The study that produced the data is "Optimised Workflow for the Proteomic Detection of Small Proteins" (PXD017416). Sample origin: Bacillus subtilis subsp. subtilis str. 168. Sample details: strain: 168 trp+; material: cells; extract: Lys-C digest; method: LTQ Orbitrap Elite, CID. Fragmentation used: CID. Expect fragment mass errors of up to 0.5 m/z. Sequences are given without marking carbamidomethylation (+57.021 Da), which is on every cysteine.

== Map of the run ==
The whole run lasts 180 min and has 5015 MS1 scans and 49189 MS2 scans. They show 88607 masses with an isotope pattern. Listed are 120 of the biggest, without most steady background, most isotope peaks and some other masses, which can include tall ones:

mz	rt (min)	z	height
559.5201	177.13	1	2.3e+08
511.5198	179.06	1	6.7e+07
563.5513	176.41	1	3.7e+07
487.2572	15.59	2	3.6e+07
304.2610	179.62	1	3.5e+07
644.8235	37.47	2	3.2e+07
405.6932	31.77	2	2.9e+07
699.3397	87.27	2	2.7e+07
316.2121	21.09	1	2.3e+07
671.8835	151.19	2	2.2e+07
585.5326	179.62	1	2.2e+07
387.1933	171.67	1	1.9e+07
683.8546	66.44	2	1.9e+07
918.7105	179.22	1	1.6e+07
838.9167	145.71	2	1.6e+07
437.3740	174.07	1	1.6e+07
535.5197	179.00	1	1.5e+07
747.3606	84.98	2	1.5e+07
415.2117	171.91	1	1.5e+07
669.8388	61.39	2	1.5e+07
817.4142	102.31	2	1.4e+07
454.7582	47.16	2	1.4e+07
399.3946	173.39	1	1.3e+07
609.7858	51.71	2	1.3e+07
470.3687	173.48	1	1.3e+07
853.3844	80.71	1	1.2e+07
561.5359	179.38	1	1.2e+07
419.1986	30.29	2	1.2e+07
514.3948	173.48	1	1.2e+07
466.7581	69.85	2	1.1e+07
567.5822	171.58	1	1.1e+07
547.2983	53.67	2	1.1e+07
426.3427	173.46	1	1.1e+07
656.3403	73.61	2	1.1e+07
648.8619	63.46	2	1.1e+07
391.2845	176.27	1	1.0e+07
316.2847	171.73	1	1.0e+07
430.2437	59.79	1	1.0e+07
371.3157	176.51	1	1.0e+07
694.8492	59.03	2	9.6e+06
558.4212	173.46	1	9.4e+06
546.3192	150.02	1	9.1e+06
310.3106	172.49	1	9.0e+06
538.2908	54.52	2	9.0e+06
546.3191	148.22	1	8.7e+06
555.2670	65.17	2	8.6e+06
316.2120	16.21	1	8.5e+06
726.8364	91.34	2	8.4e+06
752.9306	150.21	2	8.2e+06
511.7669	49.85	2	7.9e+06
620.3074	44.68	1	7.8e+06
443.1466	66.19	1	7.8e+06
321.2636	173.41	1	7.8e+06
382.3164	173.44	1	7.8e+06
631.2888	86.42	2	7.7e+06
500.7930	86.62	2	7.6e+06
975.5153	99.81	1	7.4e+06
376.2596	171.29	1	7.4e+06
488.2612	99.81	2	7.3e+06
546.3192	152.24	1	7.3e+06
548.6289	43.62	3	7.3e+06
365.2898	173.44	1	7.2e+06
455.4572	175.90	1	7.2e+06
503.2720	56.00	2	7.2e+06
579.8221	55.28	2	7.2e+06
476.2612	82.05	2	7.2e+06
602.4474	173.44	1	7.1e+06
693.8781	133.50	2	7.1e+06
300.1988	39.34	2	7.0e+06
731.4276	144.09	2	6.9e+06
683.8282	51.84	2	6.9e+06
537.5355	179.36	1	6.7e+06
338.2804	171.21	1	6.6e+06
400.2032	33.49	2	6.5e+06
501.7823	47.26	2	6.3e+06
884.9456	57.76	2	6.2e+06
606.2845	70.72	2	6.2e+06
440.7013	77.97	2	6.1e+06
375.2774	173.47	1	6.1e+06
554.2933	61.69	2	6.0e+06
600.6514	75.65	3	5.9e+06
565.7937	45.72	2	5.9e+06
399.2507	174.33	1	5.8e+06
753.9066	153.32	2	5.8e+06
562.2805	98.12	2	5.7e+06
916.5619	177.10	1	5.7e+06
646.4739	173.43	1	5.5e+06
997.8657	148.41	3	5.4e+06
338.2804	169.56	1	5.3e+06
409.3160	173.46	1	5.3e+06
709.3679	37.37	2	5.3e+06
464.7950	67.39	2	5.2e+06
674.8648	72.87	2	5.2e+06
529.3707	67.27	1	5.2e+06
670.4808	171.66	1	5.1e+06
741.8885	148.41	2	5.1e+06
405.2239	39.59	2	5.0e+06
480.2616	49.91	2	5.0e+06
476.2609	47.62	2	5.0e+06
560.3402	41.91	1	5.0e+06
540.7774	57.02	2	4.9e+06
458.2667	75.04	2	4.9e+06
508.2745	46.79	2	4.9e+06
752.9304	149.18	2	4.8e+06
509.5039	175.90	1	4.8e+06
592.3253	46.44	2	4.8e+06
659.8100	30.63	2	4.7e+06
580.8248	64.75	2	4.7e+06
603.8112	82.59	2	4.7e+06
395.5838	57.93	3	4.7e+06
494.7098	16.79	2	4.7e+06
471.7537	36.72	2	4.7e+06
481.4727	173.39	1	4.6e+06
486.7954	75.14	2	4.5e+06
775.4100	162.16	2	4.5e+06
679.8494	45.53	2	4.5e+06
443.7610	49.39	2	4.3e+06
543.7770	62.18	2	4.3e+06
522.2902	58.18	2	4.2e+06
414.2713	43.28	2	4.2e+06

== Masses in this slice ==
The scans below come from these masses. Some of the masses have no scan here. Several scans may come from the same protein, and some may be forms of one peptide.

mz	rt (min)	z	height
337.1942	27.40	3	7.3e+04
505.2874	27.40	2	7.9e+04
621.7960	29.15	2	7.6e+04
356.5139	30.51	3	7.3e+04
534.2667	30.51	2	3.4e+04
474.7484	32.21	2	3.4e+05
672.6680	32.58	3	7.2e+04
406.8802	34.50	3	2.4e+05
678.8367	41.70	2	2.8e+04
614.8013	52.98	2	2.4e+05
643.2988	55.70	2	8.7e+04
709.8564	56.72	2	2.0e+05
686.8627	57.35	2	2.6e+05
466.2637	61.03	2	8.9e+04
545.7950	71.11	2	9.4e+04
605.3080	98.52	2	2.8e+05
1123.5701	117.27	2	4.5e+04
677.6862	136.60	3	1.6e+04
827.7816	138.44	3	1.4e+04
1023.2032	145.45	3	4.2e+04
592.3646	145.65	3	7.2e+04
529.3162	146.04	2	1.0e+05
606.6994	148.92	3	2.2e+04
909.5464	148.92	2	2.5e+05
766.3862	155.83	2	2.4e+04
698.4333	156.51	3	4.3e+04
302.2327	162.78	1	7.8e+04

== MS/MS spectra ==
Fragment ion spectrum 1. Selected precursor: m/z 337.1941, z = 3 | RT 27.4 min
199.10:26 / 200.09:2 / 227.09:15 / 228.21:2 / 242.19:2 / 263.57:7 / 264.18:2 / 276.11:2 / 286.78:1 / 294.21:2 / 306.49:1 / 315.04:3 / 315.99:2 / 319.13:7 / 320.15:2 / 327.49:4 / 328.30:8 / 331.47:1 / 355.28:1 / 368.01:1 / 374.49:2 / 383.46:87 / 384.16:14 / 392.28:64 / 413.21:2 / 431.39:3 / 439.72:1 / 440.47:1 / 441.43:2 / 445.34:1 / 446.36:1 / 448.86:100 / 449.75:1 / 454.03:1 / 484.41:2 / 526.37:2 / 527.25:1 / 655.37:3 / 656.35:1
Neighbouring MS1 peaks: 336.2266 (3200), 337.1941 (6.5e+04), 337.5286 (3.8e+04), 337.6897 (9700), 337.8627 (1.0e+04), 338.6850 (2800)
Peptide: ILQELHEK
Confidence in the match: very high
Marked peaks:
  448.86 y7²⁺
  383.46 y6-H2O²⁺
  392.28 y6²⁺
  199.10 a2
  227.09 b2
  328.30 y5²⁺
  263.57 y4²⁺
  319.13 y5-H2O²⁺
  655.37 y5
  276.11 y2
  413.21 y3
  656.35 y5 M+1

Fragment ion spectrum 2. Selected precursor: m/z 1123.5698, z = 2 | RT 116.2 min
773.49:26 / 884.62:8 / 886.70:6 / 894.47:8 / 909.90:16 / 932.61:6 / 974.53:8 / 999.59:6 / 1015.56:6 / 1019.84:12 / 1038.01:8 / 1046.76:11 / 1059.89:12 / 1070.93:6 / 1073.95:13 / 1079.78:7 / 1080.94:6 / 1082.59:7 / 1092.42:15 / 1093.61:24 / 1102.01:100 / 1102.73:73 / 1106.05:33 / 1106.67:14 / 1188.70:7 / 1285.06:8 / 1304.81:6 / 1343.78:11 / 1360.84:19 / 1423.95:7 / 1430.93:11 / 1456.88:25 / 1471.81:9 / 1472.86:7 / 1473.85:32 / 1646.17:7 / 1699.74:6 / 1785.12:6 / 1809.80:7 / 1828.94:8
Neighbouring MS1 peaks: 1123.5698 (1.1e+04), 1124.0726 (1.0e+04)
Peptide: (+43.01)-GAGAETVGLRFEELPEETVAK
Confidence in the match: very low
Marked peaks:
  1102.73 b11
  1473.85 b14
  773.49 y7
  1456.88 b14-NH3
  1360.84 b13
  909.90 y16²⁺
  1073.95 y20²⁺
  1343.78 b13-NH3
  1828.94 b17
  1038.01 y19²⁺
  886.70 y8
  1015.56 y9

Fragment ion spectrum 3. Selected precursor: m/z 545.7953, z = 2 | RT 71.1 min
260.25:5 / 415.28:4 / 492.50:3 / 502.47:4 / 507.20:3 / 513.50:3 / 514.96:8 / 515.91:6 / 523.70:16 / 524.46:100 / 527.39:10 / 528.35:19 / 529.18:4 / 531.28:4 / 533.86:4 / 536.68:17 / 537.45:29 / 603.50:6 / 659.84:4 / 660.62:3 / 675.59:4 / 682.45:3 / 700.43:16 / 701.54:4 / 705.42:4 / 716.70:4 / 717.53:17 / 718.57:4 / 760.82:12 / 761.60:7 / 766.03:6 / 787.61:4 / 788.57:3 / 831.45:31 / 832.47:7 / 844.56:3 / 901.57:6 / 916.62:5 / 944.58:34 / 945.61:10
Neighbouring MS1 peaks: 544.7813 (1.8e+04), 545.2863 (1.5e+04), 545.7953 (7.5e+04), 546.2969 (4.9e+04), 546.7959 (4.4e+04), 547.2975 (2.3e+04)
Peptide: (+43.01)-WRVNTMIK
Confidence in the match: high
Marked peaks:
  944.58 b7
  831.45 b6
  536.68 p-H2O²⁺
  700.43 b5
  945.61 b7 M+1
  832.47 b6 M+1
  916.62 a7
  260.25 y2
  705.42 y6
  701.54 b5 M+1
  682.45 b5-H2O
  844.56 y7-NH3

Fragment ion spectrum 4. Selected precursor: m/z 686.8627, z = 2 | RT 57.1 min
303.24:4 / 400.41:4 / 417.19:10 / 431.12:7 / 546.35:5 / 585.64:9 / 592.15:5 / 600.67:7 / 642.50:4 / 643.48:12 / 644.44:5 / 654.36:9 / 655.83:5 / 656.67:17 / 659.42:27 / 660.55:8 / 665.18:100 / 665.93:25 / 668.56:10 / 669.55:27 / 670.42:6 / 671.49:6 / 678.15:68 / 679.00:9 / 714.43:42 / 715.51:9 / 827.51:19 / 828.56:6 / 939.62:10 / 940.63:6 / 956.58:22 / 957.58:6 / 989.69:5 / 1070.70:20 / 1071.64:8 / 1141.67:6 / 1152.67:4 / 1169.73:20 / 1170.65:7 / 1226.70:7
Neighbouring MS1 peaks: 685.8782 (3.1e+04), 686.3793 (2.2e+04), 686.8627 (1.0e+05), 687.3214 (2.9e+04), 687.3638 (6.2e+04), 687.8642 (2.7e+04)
Peptide: (+43.01)-AIRTNDIENVGK
Confidence in the match: moderate
Marked peaks:
  678.15 p-H2O²⁺
  714.43 b6
  659.42 y6
  956.58 b8
  1169.73 b10
  1070.70 b9
  827.51 b7
  417.19 y4
  939.62 b8-NH3
  585.64 b10²⁺
  715.51 b6 M+1
  660.55 y6 M+1
  1071.64 b9 M+1
  1226.70 b11
  1170.65 b10 M+1
  828.56 b7 M+1
  940.63 b8-NH3 M+1
  1141.67 a10
  957.58 b8 M+1
  989.69 y9
  546.35 y5
  642.50 y6-NH3
  303.24 y3
  400.41 y4-NH3
  1152.67 b10-NH3

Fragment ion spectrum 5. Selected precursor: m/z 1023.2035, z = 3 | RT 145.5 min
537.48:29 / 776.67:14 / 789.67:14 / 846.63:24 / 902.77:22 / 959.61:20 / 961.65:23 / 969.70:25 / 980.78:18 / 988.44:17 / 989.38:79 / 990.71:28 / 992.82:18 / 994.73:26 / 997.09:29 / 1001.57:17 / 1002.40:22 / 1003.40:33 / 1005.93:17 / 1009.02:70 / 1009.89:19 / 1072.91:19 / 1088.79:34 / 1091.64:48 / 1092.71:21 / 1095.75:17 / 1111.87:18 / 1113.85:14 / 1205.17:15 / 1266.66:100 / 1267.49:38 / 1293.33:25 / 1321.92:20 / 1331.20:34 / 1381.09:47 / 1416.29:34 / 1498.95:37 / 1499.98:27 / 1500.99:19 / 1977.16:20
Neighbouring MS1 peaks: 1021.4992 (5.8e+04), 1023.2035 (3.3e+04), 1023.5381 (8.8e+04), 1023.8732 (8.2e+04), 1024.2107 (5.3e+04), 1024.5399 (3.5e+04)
Peptide: (+43.01)-GHAVEPSASLVPHEDPSLLWINSGVATLK
Confidence in the match: very low
Marked peaks:
  1266.66 y24²⁺
  989.38 y18²⁺
  1091.64 b11
  1498.95 y14
  1088.79 y10
  537.48 b5 or b11-H2O²⁺
  990.71 b19²⁺
  1499.98 y14 M+1
  846.63 b24³⁺
  902.77 y9
  1092.71 b11 M+1
  1977.16 y18
  1321.92 y25-H2O²⁺
  776.67 b15-H2O²⁺
  789.67 y8

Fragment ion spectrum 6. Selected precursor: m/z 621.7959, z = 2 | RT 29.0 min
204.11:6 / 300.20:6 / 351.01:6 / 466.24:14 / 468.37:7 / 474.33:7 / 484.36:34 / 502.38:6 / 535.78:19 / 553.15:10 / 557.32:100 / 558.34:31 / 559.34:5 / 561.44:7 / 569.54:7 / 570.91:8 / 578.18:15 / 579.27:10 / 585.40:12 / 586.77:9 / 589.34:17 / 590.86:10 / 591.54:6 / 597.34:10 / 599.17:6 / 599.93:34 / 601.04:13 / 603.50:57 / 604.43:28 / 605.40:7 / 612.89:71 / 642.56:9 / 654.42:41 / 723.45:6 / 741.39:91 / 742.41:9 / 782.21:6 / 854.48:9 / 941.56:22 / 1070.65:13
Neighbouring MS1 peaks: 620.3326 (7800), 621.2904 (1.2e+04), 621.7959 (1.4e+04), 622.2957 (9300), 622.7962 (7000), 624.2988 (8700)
Peptide: ATESISGETYGK
Confidence in the match: very high
Marked peaks:
  741.39 y7
  612.89 p-H2O²⁺
  654.42 y6
  484.36 b5-H2O
  941.56 y9
  535.78 y10²⁺
  589.34 b6
  1070.65 y10
  597.34 y5
  742.41 y7 M+1
  854.48 y8
  474.33 a5
  468.37 y4
  561.44 a6
  204.11 y2
  502.38 b5
  723.45 y7-H2O

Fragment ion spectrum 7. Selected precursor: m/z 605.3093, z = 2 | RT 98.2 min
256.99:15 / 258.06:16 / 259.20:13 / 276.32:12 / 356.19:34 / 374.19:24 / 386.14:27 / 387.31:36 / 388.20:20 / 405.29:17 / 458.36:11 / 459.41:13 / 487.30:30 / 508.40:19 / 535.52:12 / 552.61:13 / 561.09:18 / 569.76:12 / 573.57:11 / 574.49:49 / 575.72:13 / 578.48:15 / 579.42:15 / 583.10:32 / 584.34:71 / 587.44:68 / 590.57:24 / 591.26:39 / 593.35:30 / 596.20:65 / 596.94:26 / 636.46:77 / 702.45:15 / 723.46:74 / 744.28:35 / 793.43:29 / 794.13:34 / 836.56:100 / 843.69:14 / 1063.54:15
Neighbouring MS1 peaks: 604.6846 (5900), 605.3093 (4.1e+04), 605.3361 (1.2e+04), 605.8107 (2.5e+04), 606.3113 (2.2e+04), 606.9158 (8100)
Peptide: (+43.01)-GSSVISGADVFK
Confidence in the match: high
Marked peaks:
  836.56 y8
  636.46 y6
  723.46 y7
  596.20 p-H2O²⁺
  574.49 b6
  356.19 b4-H2O
  487.30 b5
  374.19 b4
  508.40 y4
  1063.54 b11
  579.42 y5
  702.45 b8
  459.41 a5 or y9-H2O²⁺
  276.32 y2-H2O

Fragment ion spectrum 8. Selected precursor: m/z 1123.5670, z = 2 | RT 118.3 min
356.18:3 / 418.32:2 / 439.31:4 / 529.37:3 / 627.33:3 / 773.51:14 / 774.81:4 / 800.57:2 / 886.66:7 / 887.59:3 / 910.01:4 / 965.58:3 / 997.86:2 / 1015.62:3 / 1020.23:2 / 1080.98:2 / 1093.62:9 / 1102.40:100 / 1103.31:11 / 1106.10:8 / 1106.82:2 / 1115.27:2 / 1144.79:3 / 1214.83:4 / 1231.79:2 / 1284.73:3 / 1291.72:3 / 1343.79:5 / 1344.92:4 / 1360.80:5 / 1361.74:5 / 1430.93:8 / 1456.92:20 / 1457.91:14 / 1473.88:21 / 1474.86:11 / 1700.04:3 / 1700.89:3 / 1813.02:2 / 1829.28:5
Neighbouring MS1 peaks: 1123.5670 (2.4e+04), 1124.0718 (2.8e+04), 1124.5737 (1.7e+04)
Peptide: (+43.01)-GAGAETVGLRFEELPEETVAK
Confidence in the match: very low
Marked peaks:
  1473.88 b14
  1456.92 b14-NH3
  773.51 y7
  1457.91 b14-NH3 M+1
  1474.86 b14 M+1
  1430.93 y12-NH3
  886.66 y8
  1343.79 b13-NH3
  1361.74 b13 M+1
  1360.80 b13
  1344.92 b13-NH3 M+1
  1214.83 b12-NH3
  1015.62 y9
  1291.72 y11
  529.37 y5-H2O
  887.59 y8 M+1
  1144.79 y10
  418.32 y4
  1231.79 b12
  800.57 y14-H2O²⁺

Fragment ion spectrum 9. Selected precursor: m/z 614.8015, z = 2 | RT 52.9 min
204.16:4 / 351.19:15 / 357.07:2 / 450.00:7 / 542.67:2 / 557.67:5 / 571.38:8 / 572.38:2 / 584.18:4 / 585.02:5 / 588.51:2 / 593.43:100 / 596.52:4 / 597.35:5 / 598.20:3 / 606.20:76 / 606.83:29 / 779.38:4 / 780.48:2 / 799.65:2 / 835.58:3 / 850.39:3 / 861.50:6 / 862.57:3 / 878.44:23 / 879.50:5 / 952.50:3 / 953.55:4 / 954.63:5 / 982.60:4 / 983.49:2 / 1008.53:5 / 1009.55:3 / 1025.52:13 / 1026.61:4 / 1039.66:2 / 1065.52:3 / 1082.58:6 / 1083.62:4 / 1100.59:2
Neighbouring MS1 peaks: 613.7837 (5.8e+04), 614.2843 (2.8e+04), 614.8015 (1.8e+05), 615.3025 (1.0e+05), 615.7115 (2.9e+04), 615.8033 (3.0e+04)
Peptide: (+43.01)-TGEREYVFGK
Confidence in the match: high
Marked peaks:
  606.20 p-H2O²⁺
  878.44 b7
  351.19 y3
  1025.52 b8
  450.00 y7²⁺
  1082.58 b9
  861.50 b7-NH3
  1008.53 b8-NH3
  879.50 b7 M+1
  204.16 y2
  779.38 b6
  1026.61 b8 M+1
  1083.62 b9 M+1
  850.39 a7
  1065.52 b9-NH3
  862.57 b7-NH3 M+1
  780.48 b6 M+1

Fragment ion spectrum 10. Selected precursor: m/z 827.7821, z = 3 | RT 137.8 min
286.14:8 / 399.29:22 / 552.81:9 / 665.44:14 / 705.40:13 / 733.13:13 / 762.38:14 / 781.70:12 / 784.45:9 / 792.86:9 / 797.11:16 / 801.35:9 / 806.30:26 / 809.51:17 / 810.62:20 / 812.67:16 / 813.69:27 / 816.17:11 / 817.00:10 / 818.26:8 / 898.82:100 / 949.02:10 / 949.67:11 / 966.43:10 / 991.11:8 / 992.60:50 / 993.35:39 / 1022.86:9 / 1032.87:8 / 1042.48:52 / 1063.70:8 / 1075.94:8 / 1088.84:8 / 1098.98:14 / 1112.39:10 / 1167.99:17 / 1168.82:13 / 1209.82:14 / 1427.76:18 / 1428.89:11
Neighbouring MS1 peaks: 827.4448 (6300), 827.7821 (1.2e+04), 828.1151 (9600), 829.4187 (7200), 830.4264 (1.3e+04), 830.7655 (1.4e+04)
Peptide: (+43.01)-EIIVSTPHPTAAFVAARAGSMAIK
Confidence in the match: very low
Marked peaks:
  898.82 y18²⁺
  1042.48 y21²⁺
  992.60 y20²⁺
  399.29 b3
  1167.99 b23²⁺
  1098.98 y22²⁺
  733.13 y15²⁺ or y22³⁺
  781.70 y16²⁺
  816.17 b16-H2O²⁺
  949.02 y19²⁺
  1075.94 b21²⁺
  286.14 b2

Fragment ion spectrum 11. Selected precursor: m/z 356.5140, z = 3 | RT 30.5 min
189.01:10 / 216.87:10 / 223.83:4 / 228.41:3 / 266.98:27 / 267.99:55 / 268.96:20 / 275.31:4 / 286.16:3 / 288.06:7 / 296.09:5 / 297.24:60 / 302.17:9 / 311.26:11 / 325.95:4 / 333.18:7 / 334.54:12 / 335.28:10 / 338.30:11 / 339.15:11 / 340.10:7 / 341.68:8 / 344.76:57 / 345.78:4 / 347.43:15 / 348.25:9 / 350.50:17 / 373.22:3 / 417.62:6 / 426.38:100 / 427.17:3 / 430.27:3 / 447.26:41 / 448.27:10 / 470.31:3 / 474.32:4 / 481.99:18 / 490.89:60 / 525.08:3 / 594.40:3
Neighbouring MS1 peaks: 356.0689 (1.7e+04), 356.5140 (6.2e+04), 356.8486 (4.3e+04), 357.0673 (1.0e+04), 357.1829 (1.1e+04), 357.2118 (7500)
Peptide: SERTFNWK
Confidence in the match: very high
Marked peaks:
  426.38 y6²⁺
  490.89 y7²⁺
  447.26 y3
  350.50 p-H2O³⁺
  311.26 b5²⁺
  189.01 a2
  448.27 y3 M+1
  302.17 b5-H2O²⁺
  333.18 y2
  474.32 b4
  373.22 b3
  594.40 y4

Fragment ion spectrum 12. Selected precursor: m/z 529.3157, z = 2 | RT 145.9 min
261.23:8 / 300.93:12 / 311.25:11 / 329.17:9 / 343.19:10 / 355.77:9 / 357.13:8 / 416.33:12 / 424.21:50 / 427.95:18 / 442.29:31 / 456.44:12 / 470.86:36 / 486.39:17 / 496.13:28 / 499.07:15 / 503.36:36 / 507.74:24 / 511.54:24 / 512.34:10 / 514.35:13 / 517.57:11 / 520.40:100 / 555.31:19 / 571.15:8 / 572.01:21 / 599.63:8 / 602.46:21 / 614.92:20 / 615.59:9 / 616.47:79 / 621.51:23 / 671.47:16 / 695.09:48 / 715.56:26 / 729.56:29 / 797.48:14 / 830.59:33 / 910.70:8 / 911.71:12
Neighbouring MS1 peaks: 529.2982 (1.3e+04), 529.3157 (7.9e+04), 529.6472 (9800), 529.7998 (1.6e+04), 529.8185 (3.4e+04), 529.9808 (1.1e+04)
Peptide: (+43.01)-ALTILNELK
Confidence in the match: high
Marked peaks:
  520.40 p-H2O²⁺
  616.47 y5
  503.36 y4
  830.59 y7
  442.29 b4
  729.56 y6
  555.31 b5
  911.71 b8
  311.25 b3-H2O
  329.17 b3

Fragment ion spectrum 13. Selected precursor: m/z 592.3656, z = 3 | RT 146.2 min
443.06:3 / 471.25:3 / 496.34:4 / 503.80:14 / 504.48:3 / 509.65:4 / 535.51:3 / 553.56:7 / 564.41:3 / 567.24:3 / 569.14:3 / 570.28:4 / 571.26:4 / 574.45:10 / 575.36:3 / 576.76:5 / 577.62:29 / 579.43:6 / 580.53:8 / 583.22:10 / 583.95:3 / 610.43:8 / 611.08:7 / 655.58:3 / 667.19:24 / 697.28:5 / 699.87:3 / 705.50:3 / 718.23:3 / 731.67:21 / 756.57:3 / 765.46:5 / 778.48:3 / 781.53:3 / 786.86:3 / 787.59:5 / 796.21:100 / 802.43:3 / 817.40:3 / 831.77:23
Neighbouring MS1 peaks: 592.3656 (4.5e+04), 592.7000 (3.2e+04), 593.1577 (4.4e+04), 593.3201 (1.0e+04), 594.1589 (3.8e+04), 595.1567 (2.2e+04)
Peptide: LAEELNVPLLGRIPLK
Confidence in the match: high
Marked peaks:
  796.21 y14²⁺
  667.19 y12²⁺
  831.77 y15²⁺
  731.67 y13²⁺
  503.80 y9²⁺

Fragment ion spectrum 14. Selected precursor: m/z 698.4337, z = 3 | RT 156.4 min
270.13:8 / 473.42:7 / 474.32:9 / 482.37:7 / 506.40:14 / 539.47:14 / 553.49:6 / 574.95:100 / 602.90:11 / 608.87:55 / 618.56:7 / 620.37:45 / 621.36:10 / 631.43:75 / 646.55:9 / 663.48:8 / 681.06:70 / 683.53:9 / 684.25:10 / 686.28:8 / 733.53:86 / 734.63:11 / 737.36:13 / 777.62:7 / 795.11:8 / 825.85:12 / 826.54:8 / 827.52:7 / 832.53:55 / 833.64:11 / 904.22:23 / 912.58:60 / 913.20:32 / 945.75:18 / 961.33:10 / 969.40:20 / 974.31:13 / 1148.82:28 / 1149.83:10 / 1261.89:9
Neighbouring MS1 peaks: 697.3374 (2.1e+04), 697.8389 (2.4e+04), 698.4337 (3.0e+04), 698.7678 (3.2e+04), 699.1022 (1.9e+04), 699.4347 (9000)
Peptide: (+43.01)-LLPTLLLRNALVLNPYVK
Confidence in the match: moderate
Marked peaks:
  574.95 b10²⁺
  733.53 y6
  631.43 b11²⁺
  681.06 b12²⁺
  912.58 y16²⁺
  832.53 y7
  608.87 y16³⁺
  620.37 y5
  1148.82 b10
  969.40 y17²⁺
  945.75 y8 or b8-H2O
  539.47 b9²⁺
  506.40 y4
  737.36 b13²⁺
  974.31 b17²⁺
  734.63 y6 M+1
  833.64 y7 M+1
  1149.83 b10 M+1
  621.36 y5 M+1
  646.55 y17³⁺
  1261.89 b11
  270.13 b2
  473.42 y8²⁺
  482.37 b8²⁺
  553.49 a5

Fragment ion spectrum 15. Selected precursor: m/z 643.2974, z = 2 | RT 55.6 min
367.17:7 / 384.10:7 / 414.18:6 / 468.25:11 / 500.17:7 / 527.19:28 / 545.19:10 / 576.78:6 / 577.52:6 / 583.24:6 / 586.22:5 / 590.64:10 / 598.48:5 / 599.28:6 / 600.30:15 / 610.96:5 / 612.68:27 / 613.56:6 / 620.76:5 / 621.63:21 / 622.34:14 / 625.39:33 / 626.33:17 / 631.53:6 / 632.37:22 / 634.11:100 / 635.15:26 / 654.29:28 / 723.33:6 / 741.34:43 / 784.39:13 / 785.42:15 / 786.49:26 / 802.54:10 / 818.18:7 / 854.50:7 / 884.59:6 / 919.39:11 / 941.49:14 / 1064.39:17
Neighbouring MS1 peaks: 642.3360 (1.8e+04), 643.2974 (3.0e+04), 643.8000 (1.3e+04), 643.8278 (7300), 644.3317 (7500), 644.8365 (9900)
Against scan 6, this peptide measures about 43.00 Da heavier. The peaks in common include scan 6's y4, y6, y7, y8 and y9. Moved by the same mass: scan 6's b5 to 545.19, b6 to 632.37.
Peptide: (+43.01)-ATESISGETYGK
Confidence in the match: high
Marked peaks:
  634.11 p-H2O²⁺
  741.34 y7
  654.29 y6
  527.19 b5-H2O
  632.37 b6
  1064.39 b10-H2O
  941.49 y9
  919.39 b9
  468.25 y4
  545.19 b5
  854.50 y8
  367.17 y3
  414.18 b4-H2O
  723.33 y7-H2O
  586.22 y11²⁺

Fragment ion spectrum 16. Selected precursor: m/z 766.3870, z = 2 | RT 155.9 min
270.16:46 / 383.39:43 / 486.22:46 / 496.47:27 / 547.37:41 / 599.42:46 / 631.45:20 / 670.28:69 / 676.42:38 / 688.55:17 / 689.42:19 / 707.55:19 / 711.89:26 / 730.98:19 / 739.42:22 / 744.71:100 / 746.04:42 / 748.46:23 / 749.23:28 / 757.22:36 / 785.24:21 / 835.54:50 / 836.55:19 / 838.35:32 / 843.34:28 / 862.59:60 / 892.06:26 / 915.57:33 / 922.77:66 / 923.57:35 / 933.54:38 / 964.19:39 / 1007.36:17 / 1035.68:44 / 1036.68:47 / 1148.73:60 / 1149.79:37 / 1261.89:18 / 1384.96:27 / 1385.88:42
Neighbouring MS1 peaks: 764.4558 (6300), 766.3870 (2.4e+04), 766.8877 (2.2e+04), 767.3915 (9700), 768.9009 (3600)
Peptide: (+43.01)-LEEALASVEDWVK
Confidence in the match: high
Marked peaks:
  670.28 b6
  862.59 y7
  599.42 b5
  486.22 b4
  1385.88 b12
  547.37 y4
  676.42 y5
  933.54 y8
  739.42 b7-H2O
  688.55 y12²⁺

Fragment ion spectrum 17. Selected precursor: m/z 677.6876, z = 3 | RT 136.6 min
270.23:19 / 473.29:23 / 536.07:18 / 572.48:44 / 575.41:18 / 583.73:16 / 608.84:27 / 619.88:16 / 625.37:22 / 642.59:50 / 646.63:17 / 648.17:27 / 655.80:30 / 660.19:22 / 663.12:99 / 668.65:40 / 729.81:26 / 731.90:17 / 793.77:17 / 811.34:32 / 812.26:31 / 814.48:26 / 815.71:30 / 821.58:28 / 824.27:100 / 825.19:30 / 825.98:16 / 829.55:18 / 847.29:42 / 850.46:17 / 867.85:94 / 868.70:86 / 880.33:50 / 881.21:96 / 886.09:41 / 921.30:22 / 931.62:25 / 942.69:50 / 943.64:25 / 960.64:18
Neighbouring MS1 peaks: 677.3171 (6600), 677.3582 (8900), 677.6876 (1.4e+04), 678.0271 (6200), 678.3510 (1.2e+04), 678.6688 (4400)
Peptide: TGTAEQMQIQQEIVNVLK as its M+1 isotope
Confidence in the match: moderate
Also possible: TGTAEEMQIQQEIVNVLK (very low)
More than one sequence is compatible with the scan.
Marked peaks for the leading candidate:
  942.69 y8 or b17²⁺
  572.48 y5
  847.29 b8
  886.09 y15²⁺ or b16²⁺
  608.84 b11²⁺
  814.48 y7
  729.81 b13²⁺
  473.29 y4
  536.07 y9²⁺ or b10-H2O²⁺
  850.46 y14²⁺

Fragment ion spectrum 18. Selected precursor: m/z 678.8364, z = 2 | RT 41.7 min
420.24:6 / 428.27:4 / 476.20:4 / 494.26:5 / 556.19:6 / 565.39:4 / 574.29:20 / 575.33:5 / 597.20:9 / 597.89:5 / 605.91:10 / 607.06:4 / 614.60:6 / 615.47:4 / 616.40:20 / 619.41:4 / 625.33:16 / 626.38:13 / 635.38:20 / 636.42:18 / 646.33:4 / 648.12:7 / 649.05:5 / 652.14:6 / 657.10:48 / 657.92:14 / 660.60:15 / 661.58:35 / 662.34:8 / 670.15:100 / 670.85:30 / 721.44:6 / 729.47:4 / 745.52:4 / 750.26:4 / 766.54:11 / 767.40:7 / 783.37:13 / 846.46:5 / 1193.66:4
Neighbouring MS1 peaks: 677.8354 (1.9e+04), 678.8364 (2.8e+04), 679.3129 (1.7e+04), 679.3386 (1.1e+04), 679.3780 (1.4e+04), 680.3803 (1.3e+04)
Peptide: (+43.01)-RIEGHFPGASDK
Confidence in the match: very low
Marked peaks:
  670.15 p-H2O²⁺
  574.29 y6
  783.37 b6
  766.54 b6-NH3
  605.91 b11²⁺
  767.40 b6-NH3 M+1
  420.24 y4
  721.44 y7
  575.33 y6 M+1
  619.41 b5-NH3
  1193.66 b11-NH3

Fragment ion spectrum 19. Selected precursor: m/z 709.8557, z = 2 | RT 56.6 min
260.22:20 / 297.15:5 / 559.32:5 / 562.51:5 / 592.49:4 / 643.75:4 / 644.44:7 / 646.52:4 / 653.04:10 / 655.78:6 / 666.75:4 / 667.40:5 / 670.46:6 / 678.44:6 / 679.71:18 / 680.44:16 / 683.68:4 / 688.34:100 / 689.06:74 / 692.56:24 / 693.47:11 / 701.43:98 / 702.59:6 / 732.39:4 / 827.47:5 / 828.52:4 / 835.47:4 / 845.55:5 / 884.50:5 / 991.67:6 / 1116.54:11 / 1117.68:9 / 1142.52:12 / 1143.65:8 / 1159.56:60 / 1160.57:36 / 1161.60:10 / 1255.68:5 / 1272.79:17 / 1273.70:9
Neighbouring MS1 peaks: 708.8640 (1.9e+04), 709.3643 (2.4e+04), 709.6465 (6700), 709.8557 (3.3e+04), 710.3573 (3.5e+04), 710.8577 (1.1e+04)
Peptide: (+43.01)-GTILRENGCDLK
Confidence in the match: moderate
Marked peaks:
  688.34 y6-H2O
  1159.56 b10
  1160.57 b10 M+1
  260.22 y2
  1272.79 b11
  1142.52 b10-NH3
  1273.70 b11 M+1
  1143.65 b10-NH3 M+1
  827.47 b7
  1255.68 b11-NH3
  884.50 b8
  297.15 b3-H2O
  592.49 y5
  835.47 y7

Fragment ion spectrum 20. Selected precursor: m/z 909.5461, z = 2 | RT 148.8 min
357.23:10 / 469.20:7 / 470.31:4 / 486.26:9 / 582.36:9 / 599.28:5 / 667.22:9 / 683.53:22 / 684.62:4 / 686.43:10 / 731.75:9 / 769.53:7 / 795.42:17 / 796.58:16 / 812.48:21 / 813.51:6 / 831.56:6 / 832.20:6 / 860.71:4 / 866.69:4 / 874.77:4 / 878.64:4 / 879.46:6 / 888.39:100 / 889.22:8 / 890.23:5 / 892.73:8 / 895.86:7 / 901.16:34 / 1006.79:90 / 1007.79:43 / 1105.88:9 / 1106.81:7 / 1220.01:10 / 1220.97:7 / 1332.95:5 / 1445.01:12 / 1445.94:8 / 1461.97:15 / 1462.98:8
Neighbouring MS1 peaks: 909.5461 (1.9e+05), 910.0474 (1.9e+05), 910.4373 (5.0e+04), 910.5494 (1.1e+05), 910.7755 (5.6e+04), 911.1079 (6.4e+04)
Peptide: (+43.01)-LAEELNVPLLGRIPLK
Confidence in the match: high
Marked peaks:
  1006.79 y9
  1007.79 y9 M+1
  683.53 y6
  812.48 b7
  795.42 b7-NH3
  796.58 y7
  1461.97 y13
  1445.01 y13-NH3 or b13-NH3
  1220.01 y11
  357.23 b3 or y3
  667.22 y12²⁺
  486.26 b4
  731.75 y13²⁺ or b13²⁺
  1105.88 y10
  582.36 b5-NH3
  1462.98 y13 M+1
  892.73 y8-NH3
  1220.97 y11 M+1
  1106.81 y10 M+1
  831.56 y15²⁺
  813.51 b7 M+1
  599.28 b5
  1332.95 y12
  684.62 y6 M+1

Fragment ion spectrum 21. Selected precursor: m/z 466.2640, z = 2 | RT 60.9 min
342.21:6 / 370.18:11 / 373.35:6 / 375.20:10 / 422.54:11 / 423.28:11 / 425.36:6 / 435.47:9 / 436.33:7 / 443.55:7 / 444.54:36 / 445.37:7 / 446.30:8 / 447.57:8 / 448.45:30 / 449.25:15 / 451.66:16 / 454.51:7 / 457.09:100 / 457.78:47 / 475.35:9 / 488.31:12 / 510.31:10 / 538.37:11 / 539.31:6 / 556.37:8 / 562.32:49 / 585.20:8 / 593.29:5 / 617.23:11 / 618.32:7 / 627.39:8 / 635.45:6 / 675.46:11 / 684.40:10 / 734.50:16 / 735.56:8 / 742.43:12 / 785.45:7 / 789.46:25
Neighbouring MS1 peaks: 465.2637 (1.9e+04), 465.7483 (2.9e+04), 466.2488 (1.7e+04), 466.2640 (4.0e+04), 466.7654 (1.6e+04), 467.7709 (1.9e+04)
Peptide: (+43.01)-VNISAGVTK
Confidence in the match: high
Marked peaks:
  457.09 p-H2O²⁺
  562.32 y6
  789.46 y8
  675.46 y7
  370.18 b3
  510.31 b5-H2O
  684.40 b7
  475.35 y5
  585.20 b6
  785.45 b8
  342.21 a3

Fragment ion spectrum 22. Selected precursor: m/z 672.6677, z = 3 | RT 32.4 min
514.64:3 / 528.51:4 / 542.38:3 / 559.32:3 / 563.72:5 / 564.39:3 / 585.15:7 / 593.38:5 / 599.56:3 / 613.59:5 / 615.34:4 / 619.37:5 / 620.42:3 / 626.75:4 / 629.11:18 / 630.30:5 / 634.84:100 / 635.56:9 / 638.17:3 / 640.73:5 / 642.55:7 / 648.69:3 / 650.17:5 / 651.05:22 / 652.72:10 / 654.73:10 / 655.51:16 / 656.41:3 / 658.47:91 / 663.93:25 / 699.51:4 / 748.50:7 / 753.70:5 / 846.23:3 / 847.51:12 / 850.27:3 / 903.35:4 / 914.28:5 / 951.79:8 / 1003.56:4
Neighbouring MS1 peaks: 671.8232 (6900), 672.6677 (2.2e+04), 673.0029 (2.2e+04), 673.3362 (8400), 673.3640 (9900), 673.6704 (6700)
Peptide: (+43.01)-APNGQHVHEGVVESGTVQK
Confidence in the match: high
Marked peaks:
  634.84 b12²⁺ or y18³⁺
  847.51 y8
  635.56 y12²⁺
  748.50 y7
  619.37 y6
  699.51 b13²⁺
  1003.56 y10

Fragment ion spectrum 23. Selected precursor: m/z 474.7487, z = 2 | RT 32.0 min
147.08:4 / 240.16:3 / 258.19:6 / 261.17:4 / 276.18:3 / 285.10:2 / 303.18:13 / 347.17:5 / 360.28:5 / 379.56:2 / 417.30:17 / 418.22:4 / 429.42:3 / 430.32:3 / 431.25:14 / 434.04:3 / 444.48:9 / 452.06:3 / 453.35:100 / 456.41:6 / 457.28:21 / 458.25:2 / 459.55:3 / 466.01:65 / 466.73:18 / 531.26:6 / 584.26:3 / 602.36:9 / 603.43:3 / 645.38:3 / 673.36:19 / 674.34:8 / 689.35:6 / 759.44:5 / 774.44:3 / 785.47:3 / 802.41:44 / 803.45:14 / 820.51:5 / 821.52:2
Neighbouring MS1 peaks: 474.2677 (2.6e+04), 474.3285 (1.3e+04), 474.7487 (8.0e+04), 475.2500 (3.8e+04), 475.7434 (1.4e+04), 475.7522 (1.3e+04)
Peptide: (+43.01)-FRAPSAEK
Confidence in the match: high
Marked peaks:
  466.01 p-H2O²⁺
  802.41 b7
  673.36 b6
  466.73 p-NH3²⁺
  803.45 b7 M+1
  602.36 y6
  674.34 b6 M+1
  531.26 y5
  147.08 y1
  418.22 b3
  603.43 y6 M+1
  774.44 a7
  645.38 a6
  276.18 y2

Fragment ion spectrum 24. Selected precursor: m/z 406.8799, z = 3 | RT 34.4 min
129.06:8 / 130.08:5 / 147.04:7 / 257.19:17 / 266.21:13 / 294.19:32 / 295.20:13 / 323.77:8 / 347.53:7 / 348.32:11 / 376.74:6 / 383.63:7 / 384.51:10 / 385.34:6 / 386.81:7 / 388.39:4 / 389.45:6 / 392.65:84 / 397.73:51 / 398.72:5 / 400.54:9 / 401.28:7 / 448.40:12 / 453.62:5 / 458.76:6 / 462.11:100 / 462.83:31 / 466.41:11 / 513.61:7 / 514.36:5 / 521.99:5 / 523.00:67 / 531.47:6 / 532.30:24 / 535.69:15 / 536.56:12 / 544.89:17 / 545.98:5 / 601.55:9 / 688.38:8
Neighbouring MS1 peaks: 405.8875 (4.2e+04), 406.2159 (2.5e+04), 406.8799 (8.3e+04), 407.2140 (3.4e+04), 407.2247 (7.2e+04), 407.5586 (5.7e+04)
Peptide: (+43.01)-MIREDEVRK
Confidence in the match: high
Marked peaks:
  523.00 y8²⁺
  257.19 y4-H2O²⁺
  266.21 y4²⁺
  466.41 y7²⁺
  323.77 y5²⁺
  688.38 b5
  129.06 y1-H2O
  458.76 b7²⁺
  531.47 y4
  388.39 y6²⁺

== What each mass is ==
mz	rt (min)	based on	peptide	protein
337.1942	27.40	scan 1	ILQELHEK	yerA
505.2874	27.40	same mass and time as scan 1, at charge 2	ILQELHEK	yerA
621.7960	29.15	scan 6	ATESISGETYGK	alaS
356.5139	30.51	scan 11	SERTFNWK	yerA
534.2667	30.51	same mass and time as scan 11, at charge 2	SERTFNWK	yerA
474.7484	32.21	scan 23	(+43.01)-FRAPSAEK	salA
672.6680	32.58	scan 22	(+43.01)-APNGQHVHEGVVESGTVQK	alaS
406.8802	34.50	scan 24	(+43.01)-MIREDEVRK	salA
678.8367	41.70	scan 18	(+43.01)-RIEGHFPGASDK (only a guess)	yerA, if the peptide is right
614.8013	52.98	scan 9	(+43.01)-TGEREYVFGK	salA
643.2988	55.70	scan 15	(+43.01)-ATESISGETYGK	alaS
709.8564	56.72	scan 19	(+43.01)-GTILRENGCDLK (uncertain)	yerA, if the peptide is right
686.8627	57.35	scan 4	(+43.01)-AIRTNDIENVGK (uncertain)	alaS, if the peptide is right
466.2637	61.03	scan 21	(+43.01)-VNISAGVTK	alaS
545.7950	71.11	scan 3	(+43.01)-WRVNTMIK	yerA
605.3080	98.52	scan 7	(+43.01)-GSSVISGADVFK	alaS
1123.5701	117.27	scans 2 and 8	(+43.01)-GAGAETVGLRFEELPEETVAK (only a guess)	salA, if the peptide is right
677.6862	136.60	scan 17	TGTAEQMQIQQEIVNVLK as its M+1 isotope (uncertain)	salA, if the peptide is right
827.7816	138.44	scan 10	(+43.01)-EIIVSTPHPTAAFVAARAGSMAIK (only a guess)	salA, if the peptide is right
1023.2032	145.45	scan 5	(+43.01)-GHAVEPSASLVPHEDPSLLWINSGVATLK (only a guess)	alaS, if the peptide is right
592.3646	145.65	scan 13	LAEELNVPLLGRIPLK	salA
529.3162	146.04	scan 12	(+43.01)-ALTILNELK	yerA
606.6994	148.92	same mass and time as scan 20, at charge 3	(+43.01)-LAEELNVPLLGRIPLK	salA
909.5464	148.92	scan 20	(+43.01)-LAEELNVPLLGRIPLK	salA
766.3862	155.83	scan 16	(+43.01)-LEEALASVEDWVK	alaS
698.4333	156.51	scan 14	(+43.01)-LLPTLLLRNALVLNPYVK (uncertain)	yerA, if the peptide is right
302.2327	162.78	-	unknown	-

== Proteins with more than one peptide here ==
- Scans 1, 3, 11 and 12: 4 peptides of Putative adenine deaminase YerA (yerA, O34909). These scans cover residues 2-9, 127-135, 263-270 and 444-451 of its 580 residues. Scans 14, 18 and 19 may belong here too.
- Scans 6, 7, 15, 16, 21 and 22: 5 peptides of Alanine--tRNA ligase (alaS, O34526). These scans cover residues 256-267, 383-394, 528-546, 814-822 and 863-875 of its 878 residues. Scans 4 and 5 may belong here too.
- Scans 9, 13, 20, 23 and 24: 4 peptides of Iron-sulfur cluster carrier protein (salA, P50863). These scans cover residues 1-9, 89-96, 283-292 and 298-313 of its 352 residues. Scans 2, 8, 10 and 17 may belong here too.